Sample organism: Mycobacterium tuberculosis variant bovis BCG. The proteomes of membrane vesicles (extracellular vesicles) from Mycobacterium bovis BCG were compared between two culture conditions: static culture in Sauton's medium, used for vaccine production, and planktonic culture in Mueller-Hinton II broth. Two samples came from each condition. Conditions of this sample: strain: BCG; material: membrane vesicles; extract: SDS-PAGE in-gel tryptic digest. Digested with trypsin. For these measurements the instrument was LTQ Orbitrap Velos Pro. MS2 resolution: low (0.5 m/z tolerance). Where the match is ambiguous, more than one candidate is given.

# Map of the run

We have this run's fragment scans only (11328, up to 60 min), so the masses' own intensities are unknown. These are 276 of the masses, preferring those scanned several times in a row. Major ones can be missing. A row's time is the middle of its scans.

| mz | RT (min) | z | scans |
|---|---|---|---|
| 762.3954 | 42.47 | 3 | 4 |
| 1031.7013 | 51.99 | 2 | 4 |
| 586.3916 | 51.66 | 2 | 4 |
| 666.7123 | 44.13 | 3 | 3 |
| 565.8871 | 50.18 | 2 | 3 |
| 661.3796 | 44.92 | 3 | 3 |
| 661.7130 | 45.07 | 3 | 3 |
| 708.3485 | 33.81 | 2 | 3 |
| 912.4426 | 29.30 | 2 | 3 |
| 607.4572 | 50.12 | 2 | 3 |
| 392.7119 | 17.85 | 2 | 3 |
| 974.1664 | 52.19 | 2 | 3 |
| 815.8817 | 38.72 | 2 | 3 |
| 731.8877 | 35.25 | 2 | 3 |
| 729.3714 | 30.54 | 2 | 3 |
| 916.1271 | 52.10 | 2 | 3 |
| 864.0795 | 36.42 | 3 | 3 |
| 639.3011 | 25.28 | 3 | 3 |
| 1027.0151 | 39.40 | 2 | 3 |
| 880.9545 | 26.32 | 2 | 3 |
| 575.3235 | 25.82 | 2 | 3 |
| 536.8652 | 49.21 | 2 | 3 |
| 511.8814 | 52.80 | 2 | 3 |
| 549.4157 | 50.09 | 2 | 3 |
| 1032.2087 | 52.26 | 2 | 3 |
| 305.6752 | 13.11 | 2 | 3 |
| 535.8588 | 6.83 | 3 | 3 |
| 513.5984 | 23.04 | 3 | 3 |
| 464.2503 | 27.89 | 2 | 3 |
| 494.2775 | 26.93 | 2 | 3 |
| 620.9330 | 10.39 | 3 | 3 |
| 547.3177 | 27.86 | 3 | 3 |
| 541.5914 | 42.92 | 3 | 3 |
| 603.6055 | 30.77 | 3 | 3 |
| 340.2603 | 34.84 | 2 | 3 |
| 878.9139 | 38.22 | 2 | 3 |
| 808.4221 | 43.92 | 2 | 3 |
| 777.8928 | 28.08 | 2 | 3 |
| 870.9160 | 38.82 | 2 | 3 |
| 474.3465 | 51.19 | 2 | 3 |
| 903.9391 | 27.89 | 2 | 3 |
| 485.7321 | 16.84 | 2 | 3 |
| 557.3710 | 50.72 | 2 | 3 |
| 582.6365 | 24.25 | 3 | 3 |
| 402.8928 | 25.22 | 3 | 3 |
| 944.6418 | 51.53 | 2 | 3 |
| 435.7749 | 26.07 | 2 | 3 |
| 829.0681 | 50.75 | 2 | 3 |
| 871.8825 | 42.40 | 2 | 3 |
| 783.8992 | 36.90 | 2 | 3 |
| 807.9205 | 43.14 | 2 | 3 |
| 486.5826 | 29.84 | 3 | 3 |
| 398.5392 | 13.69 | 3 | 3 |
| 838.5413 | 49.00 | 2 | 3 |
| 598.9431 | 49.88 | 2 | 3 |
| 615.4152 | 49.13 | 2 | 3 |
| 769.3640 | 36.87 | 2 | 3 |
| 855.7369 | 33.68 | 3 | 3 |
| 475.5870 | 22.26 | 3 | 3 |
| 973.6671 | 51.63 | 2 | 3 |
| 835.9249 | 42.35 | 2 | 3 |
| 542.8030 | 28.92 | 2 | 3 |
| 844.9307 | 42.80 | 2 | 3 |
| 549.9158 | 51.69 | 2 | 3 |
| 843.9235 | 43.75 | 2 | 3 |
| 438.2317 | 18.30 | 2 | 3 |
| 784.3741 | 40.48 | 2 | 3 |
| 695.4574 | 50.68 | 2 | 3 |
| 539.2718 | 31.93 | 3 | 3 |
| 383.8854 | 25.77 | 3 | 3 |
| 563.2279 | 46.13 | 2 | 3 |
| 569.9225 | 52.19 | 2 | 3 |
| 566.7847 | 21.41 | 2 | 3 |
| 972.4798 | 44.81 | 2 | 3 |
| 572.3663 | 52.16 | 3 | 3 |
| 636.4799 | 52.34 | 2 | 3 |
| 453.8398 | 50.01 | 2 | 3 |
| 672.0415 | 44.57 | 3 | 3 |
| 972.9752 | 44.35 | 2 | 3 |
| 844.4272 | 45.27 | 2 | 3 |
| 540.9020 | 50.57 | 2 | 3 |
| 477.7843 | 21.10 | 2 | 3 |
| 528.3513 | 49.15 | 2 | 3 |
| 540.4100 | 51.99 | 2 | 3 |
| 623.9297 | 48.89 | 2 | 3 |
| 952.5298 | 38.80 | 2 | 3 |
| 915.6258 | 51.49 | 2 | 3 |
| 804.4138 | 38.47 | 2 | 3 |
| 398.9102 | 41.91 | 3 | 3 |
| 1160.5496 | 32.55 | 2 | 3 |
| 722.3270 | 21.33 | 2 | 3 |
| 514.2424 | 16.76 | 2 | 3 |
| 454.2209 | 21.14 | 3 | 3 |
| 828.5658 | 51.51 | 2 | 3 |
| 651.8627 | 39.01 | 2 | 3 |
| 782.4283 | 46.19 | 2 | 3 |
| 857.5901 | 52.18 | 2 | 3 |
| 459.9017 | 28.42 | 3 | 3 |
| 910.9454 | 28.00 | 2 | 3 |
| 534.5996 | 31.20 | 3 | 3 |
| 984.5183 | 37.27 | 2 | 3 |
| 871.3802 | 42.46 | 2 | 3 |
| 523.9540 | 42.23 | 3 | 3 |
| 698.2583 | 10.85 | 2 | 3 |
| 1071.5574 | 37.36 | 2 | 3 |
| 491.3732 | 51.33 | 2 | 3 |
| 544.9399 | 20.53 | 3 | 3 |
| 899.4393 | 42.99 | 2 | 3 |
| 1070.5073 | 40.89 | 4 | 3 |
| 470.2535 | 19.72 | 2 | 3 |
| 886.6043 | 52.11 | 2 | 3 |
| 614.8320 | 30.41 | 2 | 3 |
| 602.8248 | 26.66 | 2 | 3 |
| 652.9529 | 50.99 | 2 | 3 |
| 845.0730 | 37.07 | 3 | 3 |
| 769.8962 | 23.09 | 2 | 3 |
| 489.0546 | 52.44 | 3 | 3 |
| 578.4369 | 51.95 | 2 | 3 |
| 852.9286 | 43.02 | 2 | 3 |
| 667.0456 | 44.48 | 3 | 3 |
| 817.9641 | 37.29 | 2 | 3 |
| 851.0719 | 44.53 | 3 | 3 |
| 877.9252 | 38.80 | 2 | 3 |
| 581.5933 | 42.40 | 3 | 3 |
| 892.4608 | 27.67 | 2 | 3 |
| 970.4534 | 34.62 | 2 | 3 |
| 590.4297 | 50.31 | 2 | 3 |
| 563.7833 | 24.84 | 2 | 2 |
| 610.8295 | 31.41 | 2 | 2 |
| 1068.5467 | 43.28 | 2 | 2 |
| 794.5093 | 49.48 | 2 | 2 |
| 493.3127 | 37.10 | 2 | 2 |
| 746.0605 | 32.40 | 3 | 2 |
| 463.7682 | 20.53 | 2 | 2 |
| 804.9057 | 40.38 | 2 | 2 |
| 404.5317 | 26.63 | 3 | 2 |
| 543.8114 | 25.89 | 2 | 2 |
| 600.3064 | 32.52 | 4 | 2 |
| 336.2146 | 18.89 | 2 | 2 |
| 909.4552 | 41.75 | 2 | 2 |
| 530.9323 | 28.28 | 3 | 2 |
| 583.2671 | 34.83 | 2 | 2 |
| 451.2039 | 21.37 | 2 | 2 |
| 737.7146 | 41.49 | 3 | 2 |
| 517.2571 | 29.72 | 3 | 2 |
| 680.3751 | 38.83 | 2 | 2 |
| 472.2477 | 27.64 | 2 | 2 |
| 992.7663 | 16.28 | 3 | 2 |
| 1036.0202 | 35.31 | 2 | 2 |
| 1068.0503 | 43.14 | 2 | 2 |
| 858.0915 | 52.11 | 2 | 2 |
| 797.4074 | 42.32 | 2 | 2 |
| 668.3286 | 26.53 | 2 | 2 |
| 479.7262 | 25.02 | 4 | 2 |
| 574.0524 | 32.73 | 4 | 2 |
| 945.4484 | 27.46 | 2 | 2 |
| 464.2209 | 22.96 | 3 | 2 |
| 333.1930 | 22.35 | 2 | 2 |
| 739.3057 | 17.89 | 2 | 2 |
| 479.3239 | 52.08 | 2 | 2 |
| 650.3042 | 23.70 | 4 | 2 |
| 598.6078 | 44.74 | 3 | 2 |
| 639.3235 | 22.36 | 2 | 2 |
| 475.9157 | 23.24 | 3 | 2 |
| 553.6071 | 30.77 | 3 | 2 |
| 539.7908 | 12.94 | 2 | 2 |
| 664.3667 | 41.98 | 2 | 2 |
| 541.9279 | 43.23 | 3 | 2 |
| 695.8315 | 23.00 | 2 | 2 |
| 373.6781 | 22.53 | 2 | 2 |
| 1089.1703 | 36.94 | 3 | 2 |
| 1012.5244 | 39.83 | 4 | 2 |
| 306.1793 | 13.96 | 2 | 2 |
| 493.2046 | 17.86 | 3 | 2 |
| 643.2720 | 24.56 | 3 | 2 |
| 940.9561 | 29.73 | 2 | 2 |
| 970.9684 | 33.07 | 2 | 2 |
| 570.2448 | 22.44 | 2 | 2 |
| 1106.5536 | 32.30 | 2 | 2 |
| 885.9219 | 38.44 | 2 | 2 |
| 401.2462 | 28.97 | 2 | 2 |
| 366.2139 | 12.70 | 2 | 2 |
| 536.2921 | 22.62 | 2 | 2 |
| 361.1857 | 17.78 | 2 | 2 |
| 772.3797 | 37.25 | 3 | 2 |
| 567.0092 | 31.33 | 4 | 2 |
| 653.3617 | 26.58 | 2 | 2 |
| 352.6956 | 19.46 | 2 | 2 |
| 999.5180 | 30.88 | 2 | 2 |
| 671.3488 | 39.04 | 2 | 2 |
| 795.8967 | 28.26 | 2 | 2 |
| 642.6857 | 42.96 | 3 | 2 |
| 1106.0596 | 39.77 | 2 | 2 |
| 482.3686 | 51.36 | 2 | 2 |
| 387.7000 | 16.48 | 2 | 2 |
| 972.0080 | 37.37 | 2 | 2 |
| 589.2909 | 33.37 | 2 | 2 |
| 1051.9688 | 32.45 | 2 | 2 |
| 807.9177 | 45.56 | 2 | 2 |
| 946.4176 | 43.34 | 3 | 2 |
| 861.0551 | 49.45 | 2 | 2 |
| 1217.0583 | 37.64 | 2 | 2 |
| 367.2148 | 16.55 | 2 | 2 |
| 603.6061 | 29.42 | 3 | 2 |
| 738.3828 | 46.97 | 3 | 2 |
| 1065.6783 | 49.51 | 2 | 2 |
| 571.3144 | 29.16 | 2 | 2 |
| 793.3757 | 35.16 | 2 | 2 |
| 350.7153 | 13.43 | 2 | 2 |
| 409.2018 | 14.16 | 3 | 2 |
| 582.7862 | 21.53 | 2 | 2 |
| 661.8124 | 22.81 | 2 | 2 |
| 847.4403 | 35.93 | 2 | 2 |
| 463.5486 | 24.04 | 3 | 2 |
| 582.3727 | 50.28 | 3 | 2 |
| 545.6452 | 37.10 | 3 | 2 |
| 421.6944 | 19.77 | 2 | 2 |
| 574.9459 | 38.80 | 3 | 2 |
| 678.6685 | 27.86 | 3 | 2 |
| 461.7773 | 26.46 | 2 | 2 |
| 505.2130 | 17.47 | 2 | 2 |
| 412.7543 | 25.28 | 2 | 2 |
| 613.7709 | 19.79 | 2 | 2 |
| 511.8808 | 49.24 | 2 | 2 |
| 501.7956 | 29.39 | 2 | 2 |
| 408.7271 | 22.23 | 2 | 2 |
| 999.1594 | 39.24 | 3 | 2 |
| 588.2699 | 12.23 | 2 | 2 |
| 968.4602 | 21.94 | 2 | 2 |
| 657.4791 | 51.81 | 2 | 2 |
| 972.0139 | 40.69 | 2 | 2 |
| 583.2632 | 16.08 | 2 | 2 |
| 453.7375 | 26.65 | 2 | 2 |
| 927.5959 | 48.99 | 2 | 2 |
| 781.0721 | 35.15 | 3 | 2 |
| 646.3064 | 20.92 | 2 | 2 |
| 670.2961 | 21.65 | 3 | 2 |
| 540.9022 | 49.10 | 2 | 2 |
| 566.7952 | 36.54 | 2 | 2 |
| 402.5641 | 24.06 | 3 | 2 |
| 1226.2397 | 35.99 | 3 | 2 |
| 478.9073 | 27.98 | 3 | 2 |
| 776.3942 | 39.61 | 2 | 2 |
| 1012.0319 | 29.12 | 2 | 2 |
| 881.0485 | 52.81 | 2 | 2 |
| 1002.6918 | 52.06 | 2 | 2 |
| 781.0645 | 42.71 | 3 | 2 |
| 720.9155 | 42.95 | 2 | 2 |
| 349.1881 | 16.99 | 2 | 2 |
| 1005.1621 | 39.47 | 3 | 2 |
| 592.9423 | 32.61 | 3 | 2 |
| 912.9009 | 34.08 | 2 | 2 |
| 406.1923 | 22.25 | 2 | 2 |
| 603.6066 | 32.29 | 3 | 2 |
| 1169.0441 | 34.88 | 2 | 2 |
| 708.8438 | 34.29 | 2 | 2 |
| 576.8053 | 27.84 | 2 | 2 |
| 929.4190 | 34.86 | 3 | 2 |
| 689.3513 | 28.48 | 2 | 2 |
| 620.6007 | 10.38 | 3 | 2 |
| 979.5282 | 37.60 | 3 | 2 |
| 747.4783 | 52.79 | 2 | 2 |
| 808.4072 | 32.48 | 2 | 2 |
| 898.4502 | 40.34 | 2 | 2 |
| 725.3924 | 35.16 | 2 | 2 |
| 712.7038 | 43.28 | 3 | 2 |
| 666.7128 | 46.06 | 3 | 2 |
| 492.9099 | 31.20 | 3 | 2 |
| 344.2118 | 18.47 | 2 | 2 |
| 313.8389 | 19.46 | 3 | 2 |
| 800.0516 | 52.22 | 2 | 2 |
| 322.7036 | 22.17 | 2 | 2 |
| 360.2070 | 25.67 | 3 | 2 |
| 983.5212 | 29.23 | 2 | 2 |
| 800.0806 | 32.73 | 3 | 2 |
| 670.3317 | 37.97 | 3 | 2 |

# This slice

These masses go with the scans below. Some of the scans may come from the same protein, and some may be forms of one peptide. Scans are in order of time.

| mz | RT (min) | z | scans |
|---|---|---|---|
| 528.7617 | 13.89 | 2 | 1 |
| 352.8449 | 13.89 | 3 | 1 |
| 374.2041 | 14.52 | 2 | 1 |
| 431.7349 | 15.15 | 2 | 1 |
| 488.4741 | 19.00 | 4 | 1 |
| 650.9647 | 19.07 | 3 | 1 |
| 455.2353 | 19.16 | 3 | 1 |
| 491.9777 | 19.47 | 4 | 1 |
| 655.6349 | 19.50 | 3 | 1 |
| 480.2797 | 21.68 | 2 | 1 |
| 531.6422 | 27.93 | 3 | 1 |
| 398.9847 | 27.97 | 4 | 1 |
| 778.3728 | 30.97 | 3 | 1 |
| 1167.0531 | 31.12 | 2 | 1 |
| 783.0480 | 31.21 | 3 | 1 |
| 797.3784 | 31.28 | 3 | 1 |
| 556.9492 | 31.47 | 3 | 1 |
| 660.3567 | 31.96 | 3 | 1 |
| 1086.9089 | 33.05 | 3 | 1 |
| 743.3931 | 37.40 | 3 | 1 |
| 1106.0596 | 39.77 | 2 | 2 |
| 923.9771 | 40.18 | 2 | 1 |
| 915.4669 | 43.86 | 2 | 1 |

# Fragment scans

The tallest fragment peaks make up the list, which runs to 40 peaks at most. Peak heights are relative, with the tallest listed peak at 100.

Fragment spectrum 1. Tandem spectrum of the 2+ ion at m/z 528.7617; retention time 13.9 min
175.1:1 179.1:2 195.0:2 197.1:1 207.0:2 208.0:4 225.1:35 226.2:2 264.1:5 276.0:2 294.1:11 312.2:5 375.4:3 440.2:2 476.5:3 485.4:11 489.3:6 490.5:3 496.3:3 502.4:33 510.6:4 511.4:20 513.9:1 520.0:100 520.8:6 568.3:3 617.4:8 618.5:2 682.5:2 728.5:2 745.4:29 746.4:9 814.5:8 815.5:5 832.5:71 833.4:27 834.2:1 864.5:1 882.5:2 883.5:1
Fragment ions: y1 +R = 175.1; y3 +SI = 375.4; y4 +N = 489.3; y5 +Q = 617.4; y6 +Q = 745.4; y7 +S = 832.5; y8 2+ +H = 485.4; b2 +SH = 225.1; b3 +S = 312.2; b4 +Q = 440.2; b5 +Q = 568.3; b8 +NSI = 882.5; y7-H2O = 814.5; b3-H2O = 294.1; p-H2O 2+ = 520.0; y5 M+1 = 618.5; y6 M+1 = 746.4; y7 M+1 = 833.4; b8 M+1 = 883.5
Putative IDs: {"SHSQQNSIR": "99%"}
From: Beta lactamase like protein (DKC2_0435, A0A045J3G1)

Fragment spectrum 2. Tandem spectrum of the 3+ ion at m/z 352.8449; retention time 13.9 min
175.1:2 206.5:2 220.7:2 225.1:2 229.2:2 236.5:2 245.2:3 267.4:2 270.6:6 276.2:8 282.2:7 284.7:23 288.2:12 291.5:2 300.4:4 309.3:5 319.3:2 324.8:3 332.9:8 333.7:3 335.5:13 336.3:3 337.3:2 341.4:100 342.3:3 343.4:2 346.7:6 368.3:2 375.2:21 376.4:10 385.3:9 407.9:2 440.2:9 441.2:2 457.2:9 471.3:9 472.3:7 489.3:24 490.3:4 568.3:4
Same neutral mass as scan 1, at another charge and at about the same time. Recurring here: that scan's b2, b4, b5, y1, y3 and y4.
Fragment ions: y1 +R = 175.1; y2 +I = 288.2; y3 +S = 375.2; y4 +N = 489.3; y4 2+ = 245.2; y5 2+ +Q = 309.3; b2 +SH = 225.1; b4 +SQ = 440.2; b4 2+ = 220.7; b5 +Q = 568.3; b5 2+ = 284.7; b6 2+ +N = 341.4; b7 2+ +S = 385.3; y4-H2O = 471.3; b4 M+1 = 441.2; y4 M+1 = 490.3
Putative IDs: {"SHSQQNSIR": "99%"}
From: Beta lactamase like protein (DKC2_0435, A0A045J3G1)

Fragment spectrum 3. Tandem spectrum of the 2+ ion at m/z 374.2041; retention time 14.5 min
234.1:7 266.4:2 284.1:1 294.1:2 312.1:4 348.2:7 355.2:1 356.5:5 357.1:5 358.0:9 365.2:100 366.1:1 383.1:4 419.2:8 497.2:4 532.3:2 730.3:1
Fragment ions: y2 +SK = 234.1; y3 +N = 348.2; y4 +A = 419.2; y5 +I = 532.3; b3-NH3 = 312.1; b4-NH3 = 383.1; b5-NH3 = 497.2; p-H2O 2+ = 365.2
Putative IDs: {"QSIANSK": "99%"}
From: Putative lipoprotein LprB (lprB, P9WK53)

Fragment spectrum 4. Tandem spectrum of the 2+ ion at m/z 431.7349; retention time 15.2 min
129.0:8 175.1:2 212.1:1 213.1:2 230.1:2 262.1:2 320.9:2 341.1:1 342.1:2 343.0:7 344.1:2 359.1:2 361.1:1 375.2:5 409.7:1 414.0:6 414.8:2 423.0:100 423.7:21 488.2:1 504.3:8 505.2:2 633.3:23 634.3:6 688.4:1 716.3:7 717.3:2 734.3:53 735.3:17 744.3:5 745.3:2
Fragment ions: y1 +R = 175.1; y2 +S = 262.1; y3 +L = 375.2; y4 +E = 504.3; y5 +E = 633.3; y6 +T = 734.3; b2 +KT = 230.1; b3 +E = 359.1; b4 +E = 488.2; y6-H2O = 716.3; b2-H2O = 212.1; b2-NH3 = 213.1; b3-NH3 = 342.1; p-H2O 2+ = 423.0; p-NH3 2+ = 423.7; y4 M+1 = 505.2; y5 M+1 = 634.3; y6 M+1 = 735.3
Putative IDs: {"KTEELSR": "99%"}
From: Putative lipoprotein LprB (lprB, P9WK53)

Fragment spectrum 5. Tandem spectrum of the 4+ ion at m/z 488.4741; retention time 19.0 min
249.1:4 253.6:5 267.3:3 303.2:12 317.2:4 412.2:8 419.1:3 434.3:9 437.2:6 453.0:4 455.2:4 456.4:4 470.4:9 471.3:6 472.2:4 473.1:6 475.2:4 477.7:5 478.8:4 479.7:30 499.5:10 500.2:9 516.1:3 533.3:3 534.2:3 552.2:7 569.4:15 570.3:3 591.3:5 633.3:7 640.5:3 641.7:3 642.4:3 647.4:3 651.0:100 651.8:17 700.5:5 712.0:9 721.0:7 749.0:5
Fragment ions: y4 = 412.2; y6 +EV = 640.5; y10 2+ = 569.4; y11 2+ +Y = 651.0; y11 3+ = 434.3; y12 2+ +V = 700.5; y13 2+ +P = 749.0; y13 3+ = 499.5; b4 = 455.2; b5 +P = 552.2; b12 2+ = 721.0; b2-H2O = 249.1; b4-H2O = 437.2; b6-H2O = 633.3; b12-H2O 2+ = 712.0
Putative IDs: {"EHSTPVYC[+57.0215]HAEEVGHAK": "99%"}
From: Beta lactamase like protein (DKC2_0435, A0A045J3G1)

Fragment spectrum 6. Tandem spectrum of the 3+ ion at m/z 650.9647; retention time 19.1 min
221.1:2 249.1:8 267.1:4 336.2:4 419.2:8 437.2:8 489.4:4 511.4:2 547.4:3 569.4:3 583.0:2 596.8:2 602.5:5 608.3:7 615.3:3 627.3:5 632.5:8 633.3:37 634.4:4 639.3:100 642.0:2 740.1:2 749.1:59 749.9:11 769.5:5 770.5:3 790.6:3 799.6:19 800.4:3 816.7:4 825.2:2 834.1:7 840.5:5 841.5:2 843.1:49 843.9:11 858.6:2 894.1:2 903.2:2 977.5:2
Fragment ions: y5 = 511.4; y7 +EE = 769.5; y8 +A = 840.5; y9 +H = 977.5; y9 2+ = 489.4; y10 2+ +C[+57.0215] = 569.4; y13 2+ +PVY = 749.1; y14 2+ +T = 799.6; y15 2+ +S = 843.1; b2 +EH = 267.1; b2-H2O = 249.1; b3-H2O = 336.2; b4-H2O = 437.2; b6-H2O = 633.3; b6-H2O M+1 = 634.4; y8 M+1 = 841.5
Putative IDs: {"EHSTPVYC[+57.0215]HAEEVGHAK": "99%"}
From: Beta lactamase like protein (DKC2_0435, A0A045J3G1)

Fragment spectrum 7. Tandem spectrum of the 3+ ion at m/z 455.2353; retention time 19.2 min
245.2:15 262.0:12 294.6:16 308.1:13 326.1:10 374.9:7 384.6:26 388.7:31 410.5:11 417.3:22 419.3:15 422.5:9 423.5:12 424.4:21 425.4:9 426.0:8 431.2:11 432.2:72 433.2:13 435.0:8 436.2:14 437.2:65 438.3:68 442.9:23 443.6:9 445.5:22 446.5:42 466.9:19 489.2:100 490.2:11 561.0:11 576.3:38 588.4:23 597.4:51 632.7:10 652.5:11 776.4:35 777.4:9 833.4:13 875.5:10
Fragment ions: y3 +PC[+57.0215]R = 432.2; y4 +G = 489.2; y4 2+ = 245.2; y5 2+ +V = 294.6; y12 2+ = 597.4; y13 2+ +A = 632.7; y13 3+ = 422.5; b5 = 436.2; b9 = 776.4; b9 2+ = 388.7; b10 +V = 875.5; b10 2+ = 438.3; b11 2+ +G = 466.9; y5 or y12-H2O 2+ = 588.4; y3 M+1 = 433.2; y4 M+1 = 490.2; b9 M+1 = 777.4
Putative IDs: {"VAGAHTPAAVGPC[+57.0215]R": "90%"}
From: Lipoprotein LPQZ (lpqZ, A0A655A4Z1)

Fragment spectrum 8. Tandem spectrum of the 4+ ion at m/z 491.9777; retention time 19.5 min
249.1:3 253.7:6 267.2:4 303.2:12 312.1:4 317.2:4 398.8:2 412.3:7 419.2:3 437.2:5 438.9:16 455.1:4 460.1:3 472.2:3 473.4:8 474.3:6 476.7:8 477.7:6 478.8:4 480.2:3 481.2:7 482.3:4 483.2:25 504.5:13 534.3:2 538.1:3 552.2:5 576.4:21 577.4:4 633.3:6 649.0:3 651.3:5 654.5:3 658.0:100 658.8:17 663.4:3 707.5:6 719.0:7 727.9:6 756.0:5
Compared with scan 6, the neutral mass is about 14.01 Da heavier. The peaks in common include that scan's b2. Shifted by that mass, divided by the ion's charge: that scan's y10 2+ to 576.4, y13 2+ to 756.0.
Fragment ions: y4 = 412.3; y10 2+ = 576.4; y11 2+ +Y = 658.0; y11 3+ = 438.9; y13 2+ +PV = 756.0; y13 3+ = 504.5; b2 +EH = 267.2; b4 +ST = 455.1; b5 +P = 552.2; b6 +V = 651.3; b11 2+ = 663.4; b12 2+ +E = 727.9; b2-H2O = 249.1; b4-H2O = 437.2; b6-H2O = 633.3
Putative IDs: {"EHSTPVYC[+71.0371]HAEEVGHAK": "70%"}
From: Beta lactamase like protein (DKC2_0435, A0A045J3G1), if the peptide is right

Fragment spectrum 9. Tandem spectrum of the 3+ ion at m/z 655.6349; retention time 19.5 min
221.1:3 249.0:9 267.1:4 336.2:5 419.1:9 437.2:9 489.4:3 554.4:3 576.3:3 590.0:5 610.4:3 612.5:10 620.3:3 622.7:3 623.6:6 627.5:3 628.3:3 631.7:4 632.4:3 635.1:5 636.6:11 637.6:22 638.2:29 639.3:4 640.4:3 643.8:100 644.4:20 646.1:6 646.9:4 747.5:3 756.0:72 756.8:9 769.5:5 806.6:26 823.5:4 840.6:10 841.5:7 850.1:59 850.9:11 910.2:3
Relative to scan 6, this peptide measures about 14.01 Da heavier. Recurring here: scan 6's b2, y7, y8 and y9 2+. Shifted by that mass, divided by the ion's charge: scan 6's y10 2+ to 576.3, y13 2+ to 756.0, y14 2+ to 806.6, y15 2+ to 850.1.
Fragment ions: y7 = 769.5; y8 +A = 840.6; y9 2+ +H = 489.4; y10 2+ +C[+71.0371] = 576.3; y13 2+ +PVY = 756.0; y14 2+ +T = 806.6; y15 2+ +S = 850.1; b2 +EH = 267.1; b2-H2O = 249.0; b3-H2O = 336.2; b4-H2O = 437.2
Putative IDs: {"EHSTPVYC[+71.0371]HAEEVGHAK": "85%"}
From: Beta lactamase like protein (DKC2_0435, A0A045J3G1)

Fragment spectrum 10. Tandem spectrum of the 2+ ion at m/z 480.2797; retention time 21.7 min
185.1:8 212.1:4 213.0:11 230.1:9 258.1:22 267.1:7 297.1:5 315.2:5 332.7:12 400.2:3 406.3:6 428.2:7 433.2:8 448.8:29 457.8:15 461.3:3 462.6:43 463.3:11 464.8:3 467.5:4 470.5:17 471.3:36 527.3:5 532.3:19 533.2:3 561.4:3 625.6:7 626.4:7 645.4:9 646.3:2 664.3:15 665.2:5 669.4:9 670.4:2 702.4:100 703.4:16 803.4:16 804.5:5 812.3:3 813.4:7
Fragment ions: y4 = 433.2; y5 +V = 532.3; y6 +L = 645.4; y7 +G = 702.4; y8 +T = 803.4; b2 +[+57.0215]-VT = 258.1; b3 +G = 315.2; b4 +L = 428.2; b5 +V = 527.3; b8 +NTA = 813.4; b3-H2O = 297.1; a2 = 230.1; a4 = 400.2; p-H2O 2+ = 471.3; y5 M+1 = 533.2; y6 M+1 = 646.3; y7 M+1 = 703.4; y8 M+1 = 804.5
Putative IDs: {"[+57.0215]-VTGLVNTAK": "85%"}
From: Putative lipoprotein LprB (lprB, P9WK53)

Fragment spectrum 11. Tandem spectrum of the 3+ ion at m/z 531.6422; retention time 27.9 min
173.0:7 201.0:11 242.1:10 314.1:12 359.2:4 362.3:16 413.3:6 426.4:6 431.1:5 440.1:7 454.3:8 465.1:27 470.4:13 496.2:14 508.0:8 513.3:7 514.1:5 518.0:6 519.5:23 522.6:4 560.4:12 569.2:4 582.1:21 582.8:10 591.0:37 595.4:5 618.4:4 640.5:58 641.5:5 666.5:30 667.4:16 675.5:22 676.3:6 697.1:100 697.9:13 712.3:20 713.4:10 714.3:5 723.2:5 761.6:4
Fragment ions: y3 +LAR = 359.2; y4 +H = 496.2; y5 +V = 595.4; y6 2+ +K = 362.3; y8 2+ +TD = 470.4; y10 2+ +QI = 591.0; y11 2+ +V = 640.5; y12 2+ +L = 697.1; y12 3+ = 465.1; y13 2+ +E = 761.6; y13 3+ = 508.0; b2 +AE = 201.0; b3 +L = 314.1; b4 +V = 413.3; a2 = 173.0; a5 = 513.3
Putative IDs: {"AELVQITDKVHLAR": "99%"}
From: Beta lactamase like protein (DKC2_0435, A0A045J3G1)

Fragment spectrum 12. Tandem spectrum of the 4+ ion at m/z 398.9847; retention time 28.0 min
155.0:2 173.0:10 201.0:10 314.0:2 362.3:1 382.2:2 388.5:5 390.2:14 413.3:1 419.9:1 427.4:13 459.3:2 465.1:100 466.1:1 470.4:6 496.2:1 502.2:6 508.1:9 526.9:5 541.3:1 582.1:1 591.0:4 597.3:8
Same neutral mass as scan 11, in a different charge state and at about the same time. The peaks in common include that scan's b2, y8 2+, y10 2+, y12 3+ and y13 3+.
Fragment ions: y8 2+ = 470.4; y9 2+ +I = 526.9; y10 2+ +Q = 591.0; y12 3+ +LV = 465.1; y13 3+ +E = 508.1; b2 +AE = 201.0; b5 +LVQ = 541.3; a2 = 173.0; y11 3+ or b8-NH3 2+ = 427.4
Putative IDs: {"AELVQITDKVHLAR": "99%"}
From: Beta lactamase like protein (DKC2_0435, A0A045J3G1)

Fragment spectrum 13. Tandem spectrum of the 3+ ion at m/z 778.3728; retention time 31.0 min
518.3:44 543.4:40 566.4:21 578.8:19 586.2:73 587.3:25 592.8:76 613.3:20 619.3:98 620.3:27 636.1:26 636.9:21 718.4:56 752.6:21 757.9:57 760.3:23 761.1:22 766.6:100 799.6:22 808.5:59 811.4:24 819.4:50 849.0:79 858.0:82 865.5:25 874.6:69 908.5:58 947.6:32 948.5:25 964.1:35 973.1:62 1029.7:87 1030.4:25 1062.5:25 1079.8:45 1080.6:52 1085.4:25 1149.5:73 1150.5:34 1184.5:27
Fragment ions: y4 = 518.3; y5 +T = 619.3; y6 +V = 718.4; y7 +T = 819.4; y8 +Q = 947.6; y9 +D = 1062.5; y10 +S = 1149.5; y16 2+ = 874.6; b5 = 586.2; b7 +PQ = 811.4; b10 +C[+57.0215]GG = 1085.4; b10 2+ = 543.4; b11 +V = 1184.5; b11 2+ = 592.8; b12 2+ +S = 636.1; b14 2+ +DQ = 757.9; b15 2+ +T = 808.5; b16 2+ +V = 858.0; b17 2+ +T = 908.5; b18 2+ +E = 973.1; b19 2+ +L = 1029.7; b20 2+ +T = 1079.8; y10-H2O 2+ = 566.4; y16-H2O 2+ = 865.5; b5 M+1 = 587.3; y5 M+1 = 620.3; y10 M+1 = 1150.5
Putative IDs: {"HGPFFPQC[+57.0215]GGVSDQTVTELTR": "99%"}
From: Putative lipoprotein LprB (lprB, P9WK53)

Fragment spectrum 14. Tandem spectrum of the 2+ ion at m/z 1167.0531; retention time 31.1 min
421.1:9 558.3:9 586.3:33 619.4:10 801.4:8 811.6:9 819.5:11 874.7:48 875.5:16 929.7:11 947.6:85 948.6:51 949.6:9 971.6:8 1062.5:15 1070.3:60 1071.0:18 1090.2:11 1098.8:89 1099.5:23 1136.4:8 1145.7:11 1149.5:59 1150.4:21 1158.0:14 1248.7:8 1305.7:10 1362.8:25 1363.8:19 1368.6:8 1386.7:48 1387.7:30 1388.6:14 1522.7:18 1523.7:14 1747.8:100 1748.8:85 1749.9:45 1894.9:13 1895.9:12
The same neutral mass as scan 13, in a different charge state and at about the same time. The peaks in common include that scan's b5, b7, y5, y7, y8, y9, y10 and y16 2+.
Fragment ions: y5 = 619.4; y7 +TV = 819.5; y8 +Q = 947.6; y9 +D = 1062.5; y10 +S = 1149.5; y11 +V = 1248.7; y12 +G = 1305.7; y13 +G = 1362.8; y14 +C[+57.0215] = 1522.7; y16 +PQ = 1747.8; y16 2+ = 874.7; y17 +F = 1894.9; y19 2+ +PF = 1070.3; y20 2+ +G = 1098.8; b5 = 586.3; b7 +PQ = 811.6; b8 +C[+57.0215] = 971.6; b13 = 1386.7; y7-H2O = 801.4; b4-H2O = 421.1; b13-H2O = 1368.6; a5 = 558.3; p-H2O 2+ = 1158.0; y8 M+1 = 948.6; y10 M+1 = 1150.4; y13 M+1 = 1363.8; b13 M+1 = 1387.7; y14 M+1 = 1523.7; y16 M+1 = 1748.8; y17 M+1 = 1895.9
Putative IDs: {"HGPFFPQC[+57.0215]GGVSDQTVTELTR": "99%"}
From: Putative lipoprotein LprB (lprB, P9WK53)

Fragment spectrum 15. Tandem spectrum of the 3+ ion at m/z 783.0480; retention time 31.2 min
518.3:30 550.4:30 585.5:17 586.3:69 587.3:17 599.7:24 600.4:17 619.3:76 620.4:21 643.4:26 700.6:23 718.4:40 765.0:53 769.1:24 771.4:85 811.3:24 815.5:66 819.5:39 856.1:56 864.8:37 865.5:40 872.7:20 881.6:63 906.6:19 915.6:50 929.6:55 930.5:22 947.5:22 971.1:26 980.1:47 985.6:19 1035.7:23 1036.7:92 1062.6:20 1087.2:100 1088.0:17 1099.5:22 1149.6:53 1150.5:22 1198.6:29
Against scan 13, the neutral mass is about 14.03 Da heavier. Shared peaks include that scan's b7, y4, y5, y6, y7, y8, y9 and y10. Shifted by that mass, divided by the ion's charge: that scan's b10 to 1099.5, b10 2+ to 550.4, b11 to 1198.6, b11 2+ to 599.7, b12 2+ to 643.4.
Fragment ions: y4 = 518.3; y5 +T = 619.3; y6 +V = 718.4; y7 +T = 819.5; y8 +Q = 947.5; y9 +D = 1062.6; y10 +S = 1149.6; y14 2+ = 769.1; y16 2+ +PQ = 881.6; b5 = 586.3; b7 +PQ = 811.3; b10 +C[+71.0371]GG = 1099.5; b10 2+ = 550.4; b11 +V = 1198.6; b11 2+ = 599.7; b12 2+ +S = 643.4; b14 2+ +DQ = 765.0; b15 2+ +T = 815.5; b16 2+ +V = 864.8; b17 2+ +T = 915.6; b18 2+ +E = 980.1; b19 2+ +L = 1036.7; b20 2+ +T = 1087.2; b17-H2O 2+ = 906.6; b18-H2O 2+ = 971.1; b5 M+1 = 587.3; y5 M+1 = 620.4; y10 M+1 = 1150.5
Putative IDs: {"HGPFFPQC[+71.0371]GGVSDQTVTELTR": "85%"}
From: Putative lipoprotein LprB (lprB, P9WK53)

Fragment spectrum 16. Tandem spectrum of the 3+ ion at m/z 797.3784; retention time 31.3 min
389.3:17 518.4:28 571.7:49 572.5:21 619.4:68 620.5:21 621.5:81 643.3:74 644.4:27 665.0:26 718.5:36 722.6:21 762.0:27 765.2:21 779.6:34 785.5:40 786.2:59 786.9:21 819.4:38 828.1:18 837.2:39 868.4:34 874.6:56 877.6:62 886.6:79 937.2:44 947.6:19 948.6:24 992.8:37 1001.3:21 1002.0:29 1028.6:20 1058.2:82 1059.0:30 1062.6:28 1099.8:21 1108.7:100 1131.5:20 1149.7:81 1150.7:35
Relative to scan 13, the neutral mass is about 57.02 Da heavier. The peaks in common include that scan's y4, y5, y6, y7, y8, y9, y10 and y16 2+. Shifted by that mass, divided by the ion's charge: scan 13's b5 to 643.3, b7 to 868.4, b10 2+ to 571.7, b11 2+ to 621.5, b12 2+ to 665.0.
Fragment ions: y3 +LTR = 389.3; y4 +E = 518.4; y5 +T = 619.4; y6 +V = 718.5; y7 +T = 819.4; y8 +Q = 947.6; y9 +D = 1062.6; y10 +S = 1149.7; y14 2+ = 762.0; y16 2+ +PQ = 874.6; b5 = 643.3; b7 +PQ = 868.4; b8 +C[+57.0215] = 1028.6; b10 2+ +GG = 571.7; b11 2+ +V = 621.5; b12 2+ +S = 665.0; b13 2+ +D = 722.6; b14 2+ +Q = 786.2; b15 2+ +T = 837.2; b16 2+ +V = 886.6; b17 2+ +T = 937.2; b19 2+ +EL = 1058.2; b20 2+ +T = 1108.7; b15-H2O 2+ = 828.1; b16-H2O 2+ = 877.6; y5 M+1 = 620.5; b5 M+1 = 644.4; y10 M+1 = 1150.7
Putative IDs: {"H[+57.0215]GPFFPQC[+57.0215]GGVSDQTVTELTR": "50%", "[+57.0215]-HGPFFPQC[+57.0215]GGVSDQTVTELTR": "15%"}
From: Putative lipoprotein LprB (lprB, P9WK53), if the peptide is right

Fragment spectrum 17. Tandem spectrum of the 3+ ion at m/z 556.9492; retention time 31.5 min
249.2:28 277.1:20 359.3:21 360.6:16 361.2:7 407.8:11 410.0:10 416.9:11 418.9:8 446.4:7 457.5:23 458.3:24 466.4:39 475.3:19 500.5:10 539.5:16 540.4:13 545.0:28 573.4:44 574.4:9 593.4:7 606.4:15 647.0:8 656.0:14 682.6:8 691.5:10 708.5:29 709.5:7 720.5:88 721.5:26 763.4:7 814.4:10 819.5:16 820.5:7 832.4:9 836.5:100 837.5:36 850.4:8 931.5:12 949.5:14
Fragment ions: y3 +ALR = 359.3; y4 +V = 458.3; y5 +D = 573.4; y6 +F = 720.5; y7 +V = 819.5; b6 = 763.4; b7 +S = 850.4; b8 +V = 949.5; b8 2+ = 475.3; b10 2+ +FD = 606.4; b11 2+ +V = 656.0; b12 2+ +A = 691.5; b7-H2O = 832.4; b7-H2O 2+ = 416.9; b8-H2O = 931.5; b8-H2O 2+ = 466.4; b11-H2O 2+ = 647.0; y5 M+1 = 574.4; y6 M+1 = 721.5; y7 M+1 = 820.5
Putative IDs: {"EYRENASVFDVALR": "99%"}
From: Beta lactamase like protein (DKC2_0435, A0A045J3G1)

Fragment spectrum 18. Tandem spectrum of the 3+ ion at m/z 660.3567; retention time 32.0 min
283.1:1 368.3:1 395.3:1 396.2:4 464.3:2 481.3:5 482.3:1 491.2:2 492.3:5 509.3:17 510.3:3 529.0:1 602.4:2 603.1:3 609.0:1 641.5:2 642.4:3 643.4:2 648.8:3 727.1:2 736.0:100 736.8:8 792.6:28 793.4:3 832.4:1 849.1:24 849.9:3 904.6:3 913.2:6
Fragment ions: y7 = 832.4; y10 2+ +FSH = 602.4; y13 2+ +PAV = 736.0; y14 2+ +L = 792.6; y15 2+ +L = 849.1; y16 2+ +Q = 913.2; y17 3+ +P = 641.5; b4 = 396.2; b5 +L = 509.3; b5-NH3 = 492.3; a5 = 481.3; b5 M+1 = 510.3
Putative IDs: {"GPQLLPAVFSHSQQNSIR": "90%"}
From: Beta lactamase like protein (DKC2_0435, A0A045J3G1)

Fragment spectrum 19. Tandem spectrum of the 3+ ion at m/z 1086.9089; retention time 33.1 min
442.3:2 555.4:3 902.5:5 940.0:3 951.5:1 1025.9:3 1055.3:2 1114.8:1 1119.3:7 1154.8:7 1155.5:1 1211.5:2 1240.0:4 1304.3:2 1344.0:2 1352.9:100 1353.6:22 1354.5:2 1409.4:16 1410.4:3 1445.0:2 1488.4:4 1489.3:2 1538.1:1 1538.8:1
Fragment ions: y20 2+ = 1055.3; y22 2+ +AG = 1119.3; y23 2+ +A = 1154.8; y25 2+ +GI = 1240.0; y27 2+ +PE = 1352.9; y27 3+ = 902.5; y28 2+ +L = 1409.4; y28 3+ = 940.0; y29 2+ +A = 1445.0; y30 2+ +S = 1488.4; y31 3+ +V = 1025.9; b5 = 442.3; b6 +L = 555.4; b10 = 951.5
Putative IDs: {"AIVSALPEGIAAGDYTTAAEDKPALVVTQSTAK": "90%"}
From: Lipoprotein LPQZ (lpqZ, A0A655A4Z1)

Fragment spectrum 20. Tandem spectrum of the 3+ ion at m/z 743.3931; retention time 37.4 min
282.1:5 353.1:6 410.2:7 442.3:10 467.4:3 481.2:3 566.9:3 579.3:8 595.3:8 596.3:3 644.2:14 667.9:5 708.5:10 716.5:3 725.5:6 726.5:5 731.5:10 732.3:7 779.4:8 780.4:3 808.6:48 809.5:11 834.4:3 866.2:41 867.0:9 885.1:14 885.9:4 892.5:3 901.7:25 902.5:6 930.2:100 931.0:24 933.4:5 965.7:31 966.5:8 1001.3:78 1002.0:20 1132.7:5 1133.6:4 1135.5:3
Fragment ions: y4 = 442.3; y5 +H = 579.3; y6 +E = 708.5; y7 +A = 779.4; y8 +L = 892.5; y10 +GW = 1135.5; y16 2+ = 808.6; y17 2+ +D = 866.2; y18 2+ +A = 901.7; y19 2+ +G = 930.2; y20 2+ +A = 965.7; y20 3+ = 644.2; y21 2+ +A = 1001.3; y21 3+ = 667.9; b16 2+ = 725.5; b3-NH3 = 282.1; b4-NH3 = 353.1; b5-NH3 = 410.2; b6-NH3 = 481.2; b10-H2O = 834.4; b11-H2O 2+ = 467.4; b14-H2O = 1132.7; b14-H2O 2+ = 566.9; b19-H2O 2+ = 885.1; y7 M+1 = 780.4
Putative IDs: {"QVAAGADPAAVAAGWLAEHPLGR": "99%"}
From: Lipoprotein LPQZ (lpqZ, A0A655A4Z1)

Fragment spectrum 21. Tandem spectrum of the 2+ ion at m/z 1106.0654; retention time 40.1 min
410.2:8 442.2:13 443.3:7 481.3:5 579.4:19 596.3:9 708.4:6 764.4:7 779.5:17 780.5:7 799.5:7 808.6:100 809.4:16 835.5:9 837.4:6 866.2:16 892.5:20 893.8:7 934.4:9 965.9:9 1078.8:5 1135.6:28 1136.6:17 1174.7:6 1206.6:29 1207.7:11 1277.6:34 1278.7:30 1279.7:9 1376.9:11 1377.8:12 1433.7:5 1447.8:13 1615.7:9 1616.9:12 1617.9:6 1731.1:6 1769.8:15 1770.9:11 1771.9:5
Relative to scan 20, the neutral mass is about 17.04 Da lighter. Shared peaks include that scan's y5, y6, y7, y8, y10, y16 2+, y17 2+ and y20 2+.
Fragment ions: y4 = 442.2; y5 +H = 579.4; y6 +E = 708.4; y7 +A = 779.5; y8 +L = 892.5; y10 +GW = 1135.6; y11 +A = 1206.6; y12 +A = 1277.6; y13 +V = 1376.9; y14 +A = 1447.8; y16 2+ +PA = 808.6; y17 +D = 1731.1; y17 2+ = 866.2; y20 2+ +AGA = 965.9; b5 = 410.2; b6 +A = 481.3; b7 +D = 596.3; b9 +PA = 764.4; b10 +A = 835.5; b11 +V = 934.4; b19 = 1769.8; y16-H2O 2+ = 799.5; b18-NH3 or y16 = 1615.7; y7 M+1 = 780.5; y10 M+1 = 1136.6; y11 M+1 = 1207.7; y12 M+1 = 1278.7; b19 M+1 = 1770.9
Putative IDs: {"[-17.0265]-QVAAGADPAAVAAGWLAEHPLGR": "99%"}
From: Lipoprotein LPQZ (lpqZ, A0A655A4Z1)

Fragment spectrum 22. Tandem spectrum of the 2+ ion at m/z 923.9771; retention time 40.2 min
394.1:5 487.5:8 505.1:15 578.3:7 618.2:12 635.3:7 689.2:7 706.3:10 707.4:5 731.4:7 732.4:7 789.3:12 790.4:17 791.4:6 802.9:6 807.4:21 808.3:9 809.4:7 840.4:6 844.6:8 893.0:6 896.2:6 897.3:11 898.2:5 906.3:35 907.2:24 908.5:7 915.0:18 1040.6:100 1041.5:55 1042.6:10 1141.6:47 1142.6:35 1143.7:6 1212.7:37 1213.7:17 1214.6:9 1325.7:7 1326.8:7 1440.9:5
Fragment ions: y4 = 487.5; y6 +ED = 731.4; y7 +I = 844.6; y9 +PV = 1040.6; y10 +T = 1141.6; y11 +A = 1212.7; y12 +L = 1325.7; y13 +D = 1440.9; y14 2+ +Y = 802.9; b5 = 635.3; b6 +A = 706.3; b7 +T = 807.4; b4-NH3 = 505.1; b5-NH3 = 618.2; b6-NH3 = 689.2; b7-H2O = 789.3; b7-NH3 = 790.4; p-H2O 2+ = 915.0; b6 M+1 = 707.4; b7-NH3 M+1 = 791.4; b7 M+1 = 808.3; y9 M+1 = 1041.5; y10 M+1 = 1142.6; y11 M+1 = 1213.7; y12 M+1 = 1326.8
Putative IDs: {"QDYDLATPVIEDLLNK": "99%"}
From: Lipoprotein LprO (lprO, A0A2I7W2R2)

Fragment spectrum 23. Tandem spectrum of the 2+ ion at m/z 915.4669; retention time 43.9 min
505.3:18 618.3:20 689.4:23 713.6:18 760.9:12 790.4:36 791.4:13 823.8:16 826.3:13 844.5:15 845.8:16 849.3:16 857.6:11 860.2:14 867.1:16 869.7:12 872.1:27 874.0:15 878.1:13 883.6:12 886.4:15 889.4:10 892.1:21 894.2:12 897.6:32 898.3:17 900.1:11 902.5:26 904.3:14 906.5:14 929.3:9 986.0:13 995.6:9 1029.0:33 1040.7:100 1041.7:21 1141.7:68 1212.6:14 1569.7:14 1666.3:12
Against scan 22, the neutral mass is about 17.02 Da lighter. Shared peaks include scan 22's y7, y9, y10 and y11. Moved by the same mass: scan 22's b5 to 618.3, b6 to 689.4, b7 to 790.4.
Fragment ions: y7 = 844.5; y9 +PV = 1040.7; y10 +T = 1141.7; y11 +A = 1212.6; y15 2+ = 860.2; b4 = 505.3; b5 +L = 618.3; b6 +A = 689.4; b7 +T = 790.4; b14 = 1569.7; p-H2O 2+ = 906.5; b7 M+1 = 791.4; y9 M+1 = 1041.7
Putative IDs: {"[-17.0265]-QDYDLATPVIEDLLNK": "90%"}
From: Lipoprotein LprO (lprO, A0A2I7W2R2)

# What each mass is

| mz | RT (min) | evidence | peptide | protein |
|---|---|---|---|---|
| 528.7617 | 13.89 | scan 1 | SHSQQNSIR | Beta lactamase like protein (A0A045J3G1) |
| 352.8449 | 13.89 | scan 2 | SHSQQNSIR | Beta lactamase like protein (A0A045J3G1) |
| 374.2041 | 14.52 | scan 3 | QSIANSK | lprB |
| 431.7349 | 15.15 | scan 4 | KTEELSR | lprB |
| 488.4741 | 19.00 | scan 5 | EHSTPVYC[+57.0215]HAEEVGHAK | Beta lactamase like protein (A0A045J3G1) |
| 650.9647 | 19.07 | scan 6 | EHSTPVYC[+57.0215]HAEEVGHAK | Beta lactamase like protein (A0A045J3G1) |
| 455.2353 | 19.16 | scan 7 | VAGAHTPAAVGPC[+57.0215]R | lpqZ |
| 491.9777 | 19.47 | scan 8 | EHSTPVYC[+71.0371]HAEEVGHAK (uncertain) | Beta lactamase like protein (A0A045J3G1), if the peptide is right |
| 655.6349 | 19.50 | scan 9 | EHSTPVYC[+71.0371]HAEEVGHAK | Beta lactamase like protein (A0A045J3G1) |
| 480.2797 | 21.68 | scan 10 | [+57.0215]-VTGLVNTAK | lprB |
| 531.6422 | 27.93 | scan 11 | AELVQITDKVHLAR | Beta lactamase like protein (A0A045J3G1) |
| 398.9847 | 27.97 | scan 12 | AELVQITDKVHLAR | Beta lactamase like protein (A0A045J3G1) |
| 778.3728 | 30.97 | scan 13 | HGPFFPQC[+57.0215]GGVSDQTVTELTR | lprB |
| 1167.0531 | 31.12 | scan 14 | HGPFFPQC[+57.0215]GGVSDQTVTELTR | lprB |
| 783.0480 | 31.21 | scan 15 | HGPFFPQC[+71.0371]GGVSDQTVTELTR | lprB |
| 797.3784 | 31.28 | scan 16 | H[+57.0215]GPFFPQC[+57.0215]GGVSDQTVTELTR (uncertain) | lprB, if the peptide is right |
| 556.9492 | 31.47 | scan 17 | EYRENASVFDVALR | Beta lactamase like protein (A0A045J3G1) |
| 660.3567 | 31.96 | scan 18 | GPQLLPAVFSHSQQNSIR | Beta lactamase like protein (A0A045J3G1) |
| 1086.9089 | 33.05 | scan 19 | AIVSALPEGIAAGDYTTAAEDKPALVVTQSTAK | lpqZ |
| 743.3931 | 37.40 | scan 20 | QVAAGADPAAVAAGWLAEHPLGR | lpqZ |
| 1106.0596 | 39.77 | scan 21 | [-17.0265]-QVAAGADPAAVAAGWLAEHPLGR | lpqZ |
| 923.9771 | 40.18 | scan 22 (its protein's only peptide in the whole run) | QDYDLATPVIEDLLNK | lprO (rests on one peptide) |
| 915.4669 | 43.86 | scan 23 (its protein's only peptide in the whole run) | [-17.0265]-QDYDLATPVIEDLLNK | lprO (rests on one peptide) |

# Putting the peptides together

- Scans 1, 2, 5, 6, 9, 11, 12, 17 and 18: 5 peptides of Beta lactamase like protein (DKC2_0435, A0A045J3G1). These scans cover residues 22-35, 100-116, 118-131 and 211-228 of its 272 residues. Scan 8 may belong here too.
- Scans 3, 4, 10, 13, 14 and 15: 4 peptides of Putative lipoprotein LprB (lprB, P9WK53). These scans cover residues 48-77, 110-116 and 179-185 of its 185 residues. Scan 16 may belong here too.
- Scans 7, 19, 20 and 21: 3 peptides of Lipoprotein LPQZ (lpqZ, A0A655A4Z1). These scans cover residues 149-181, 203-216 and 305-327 of its 327 residues.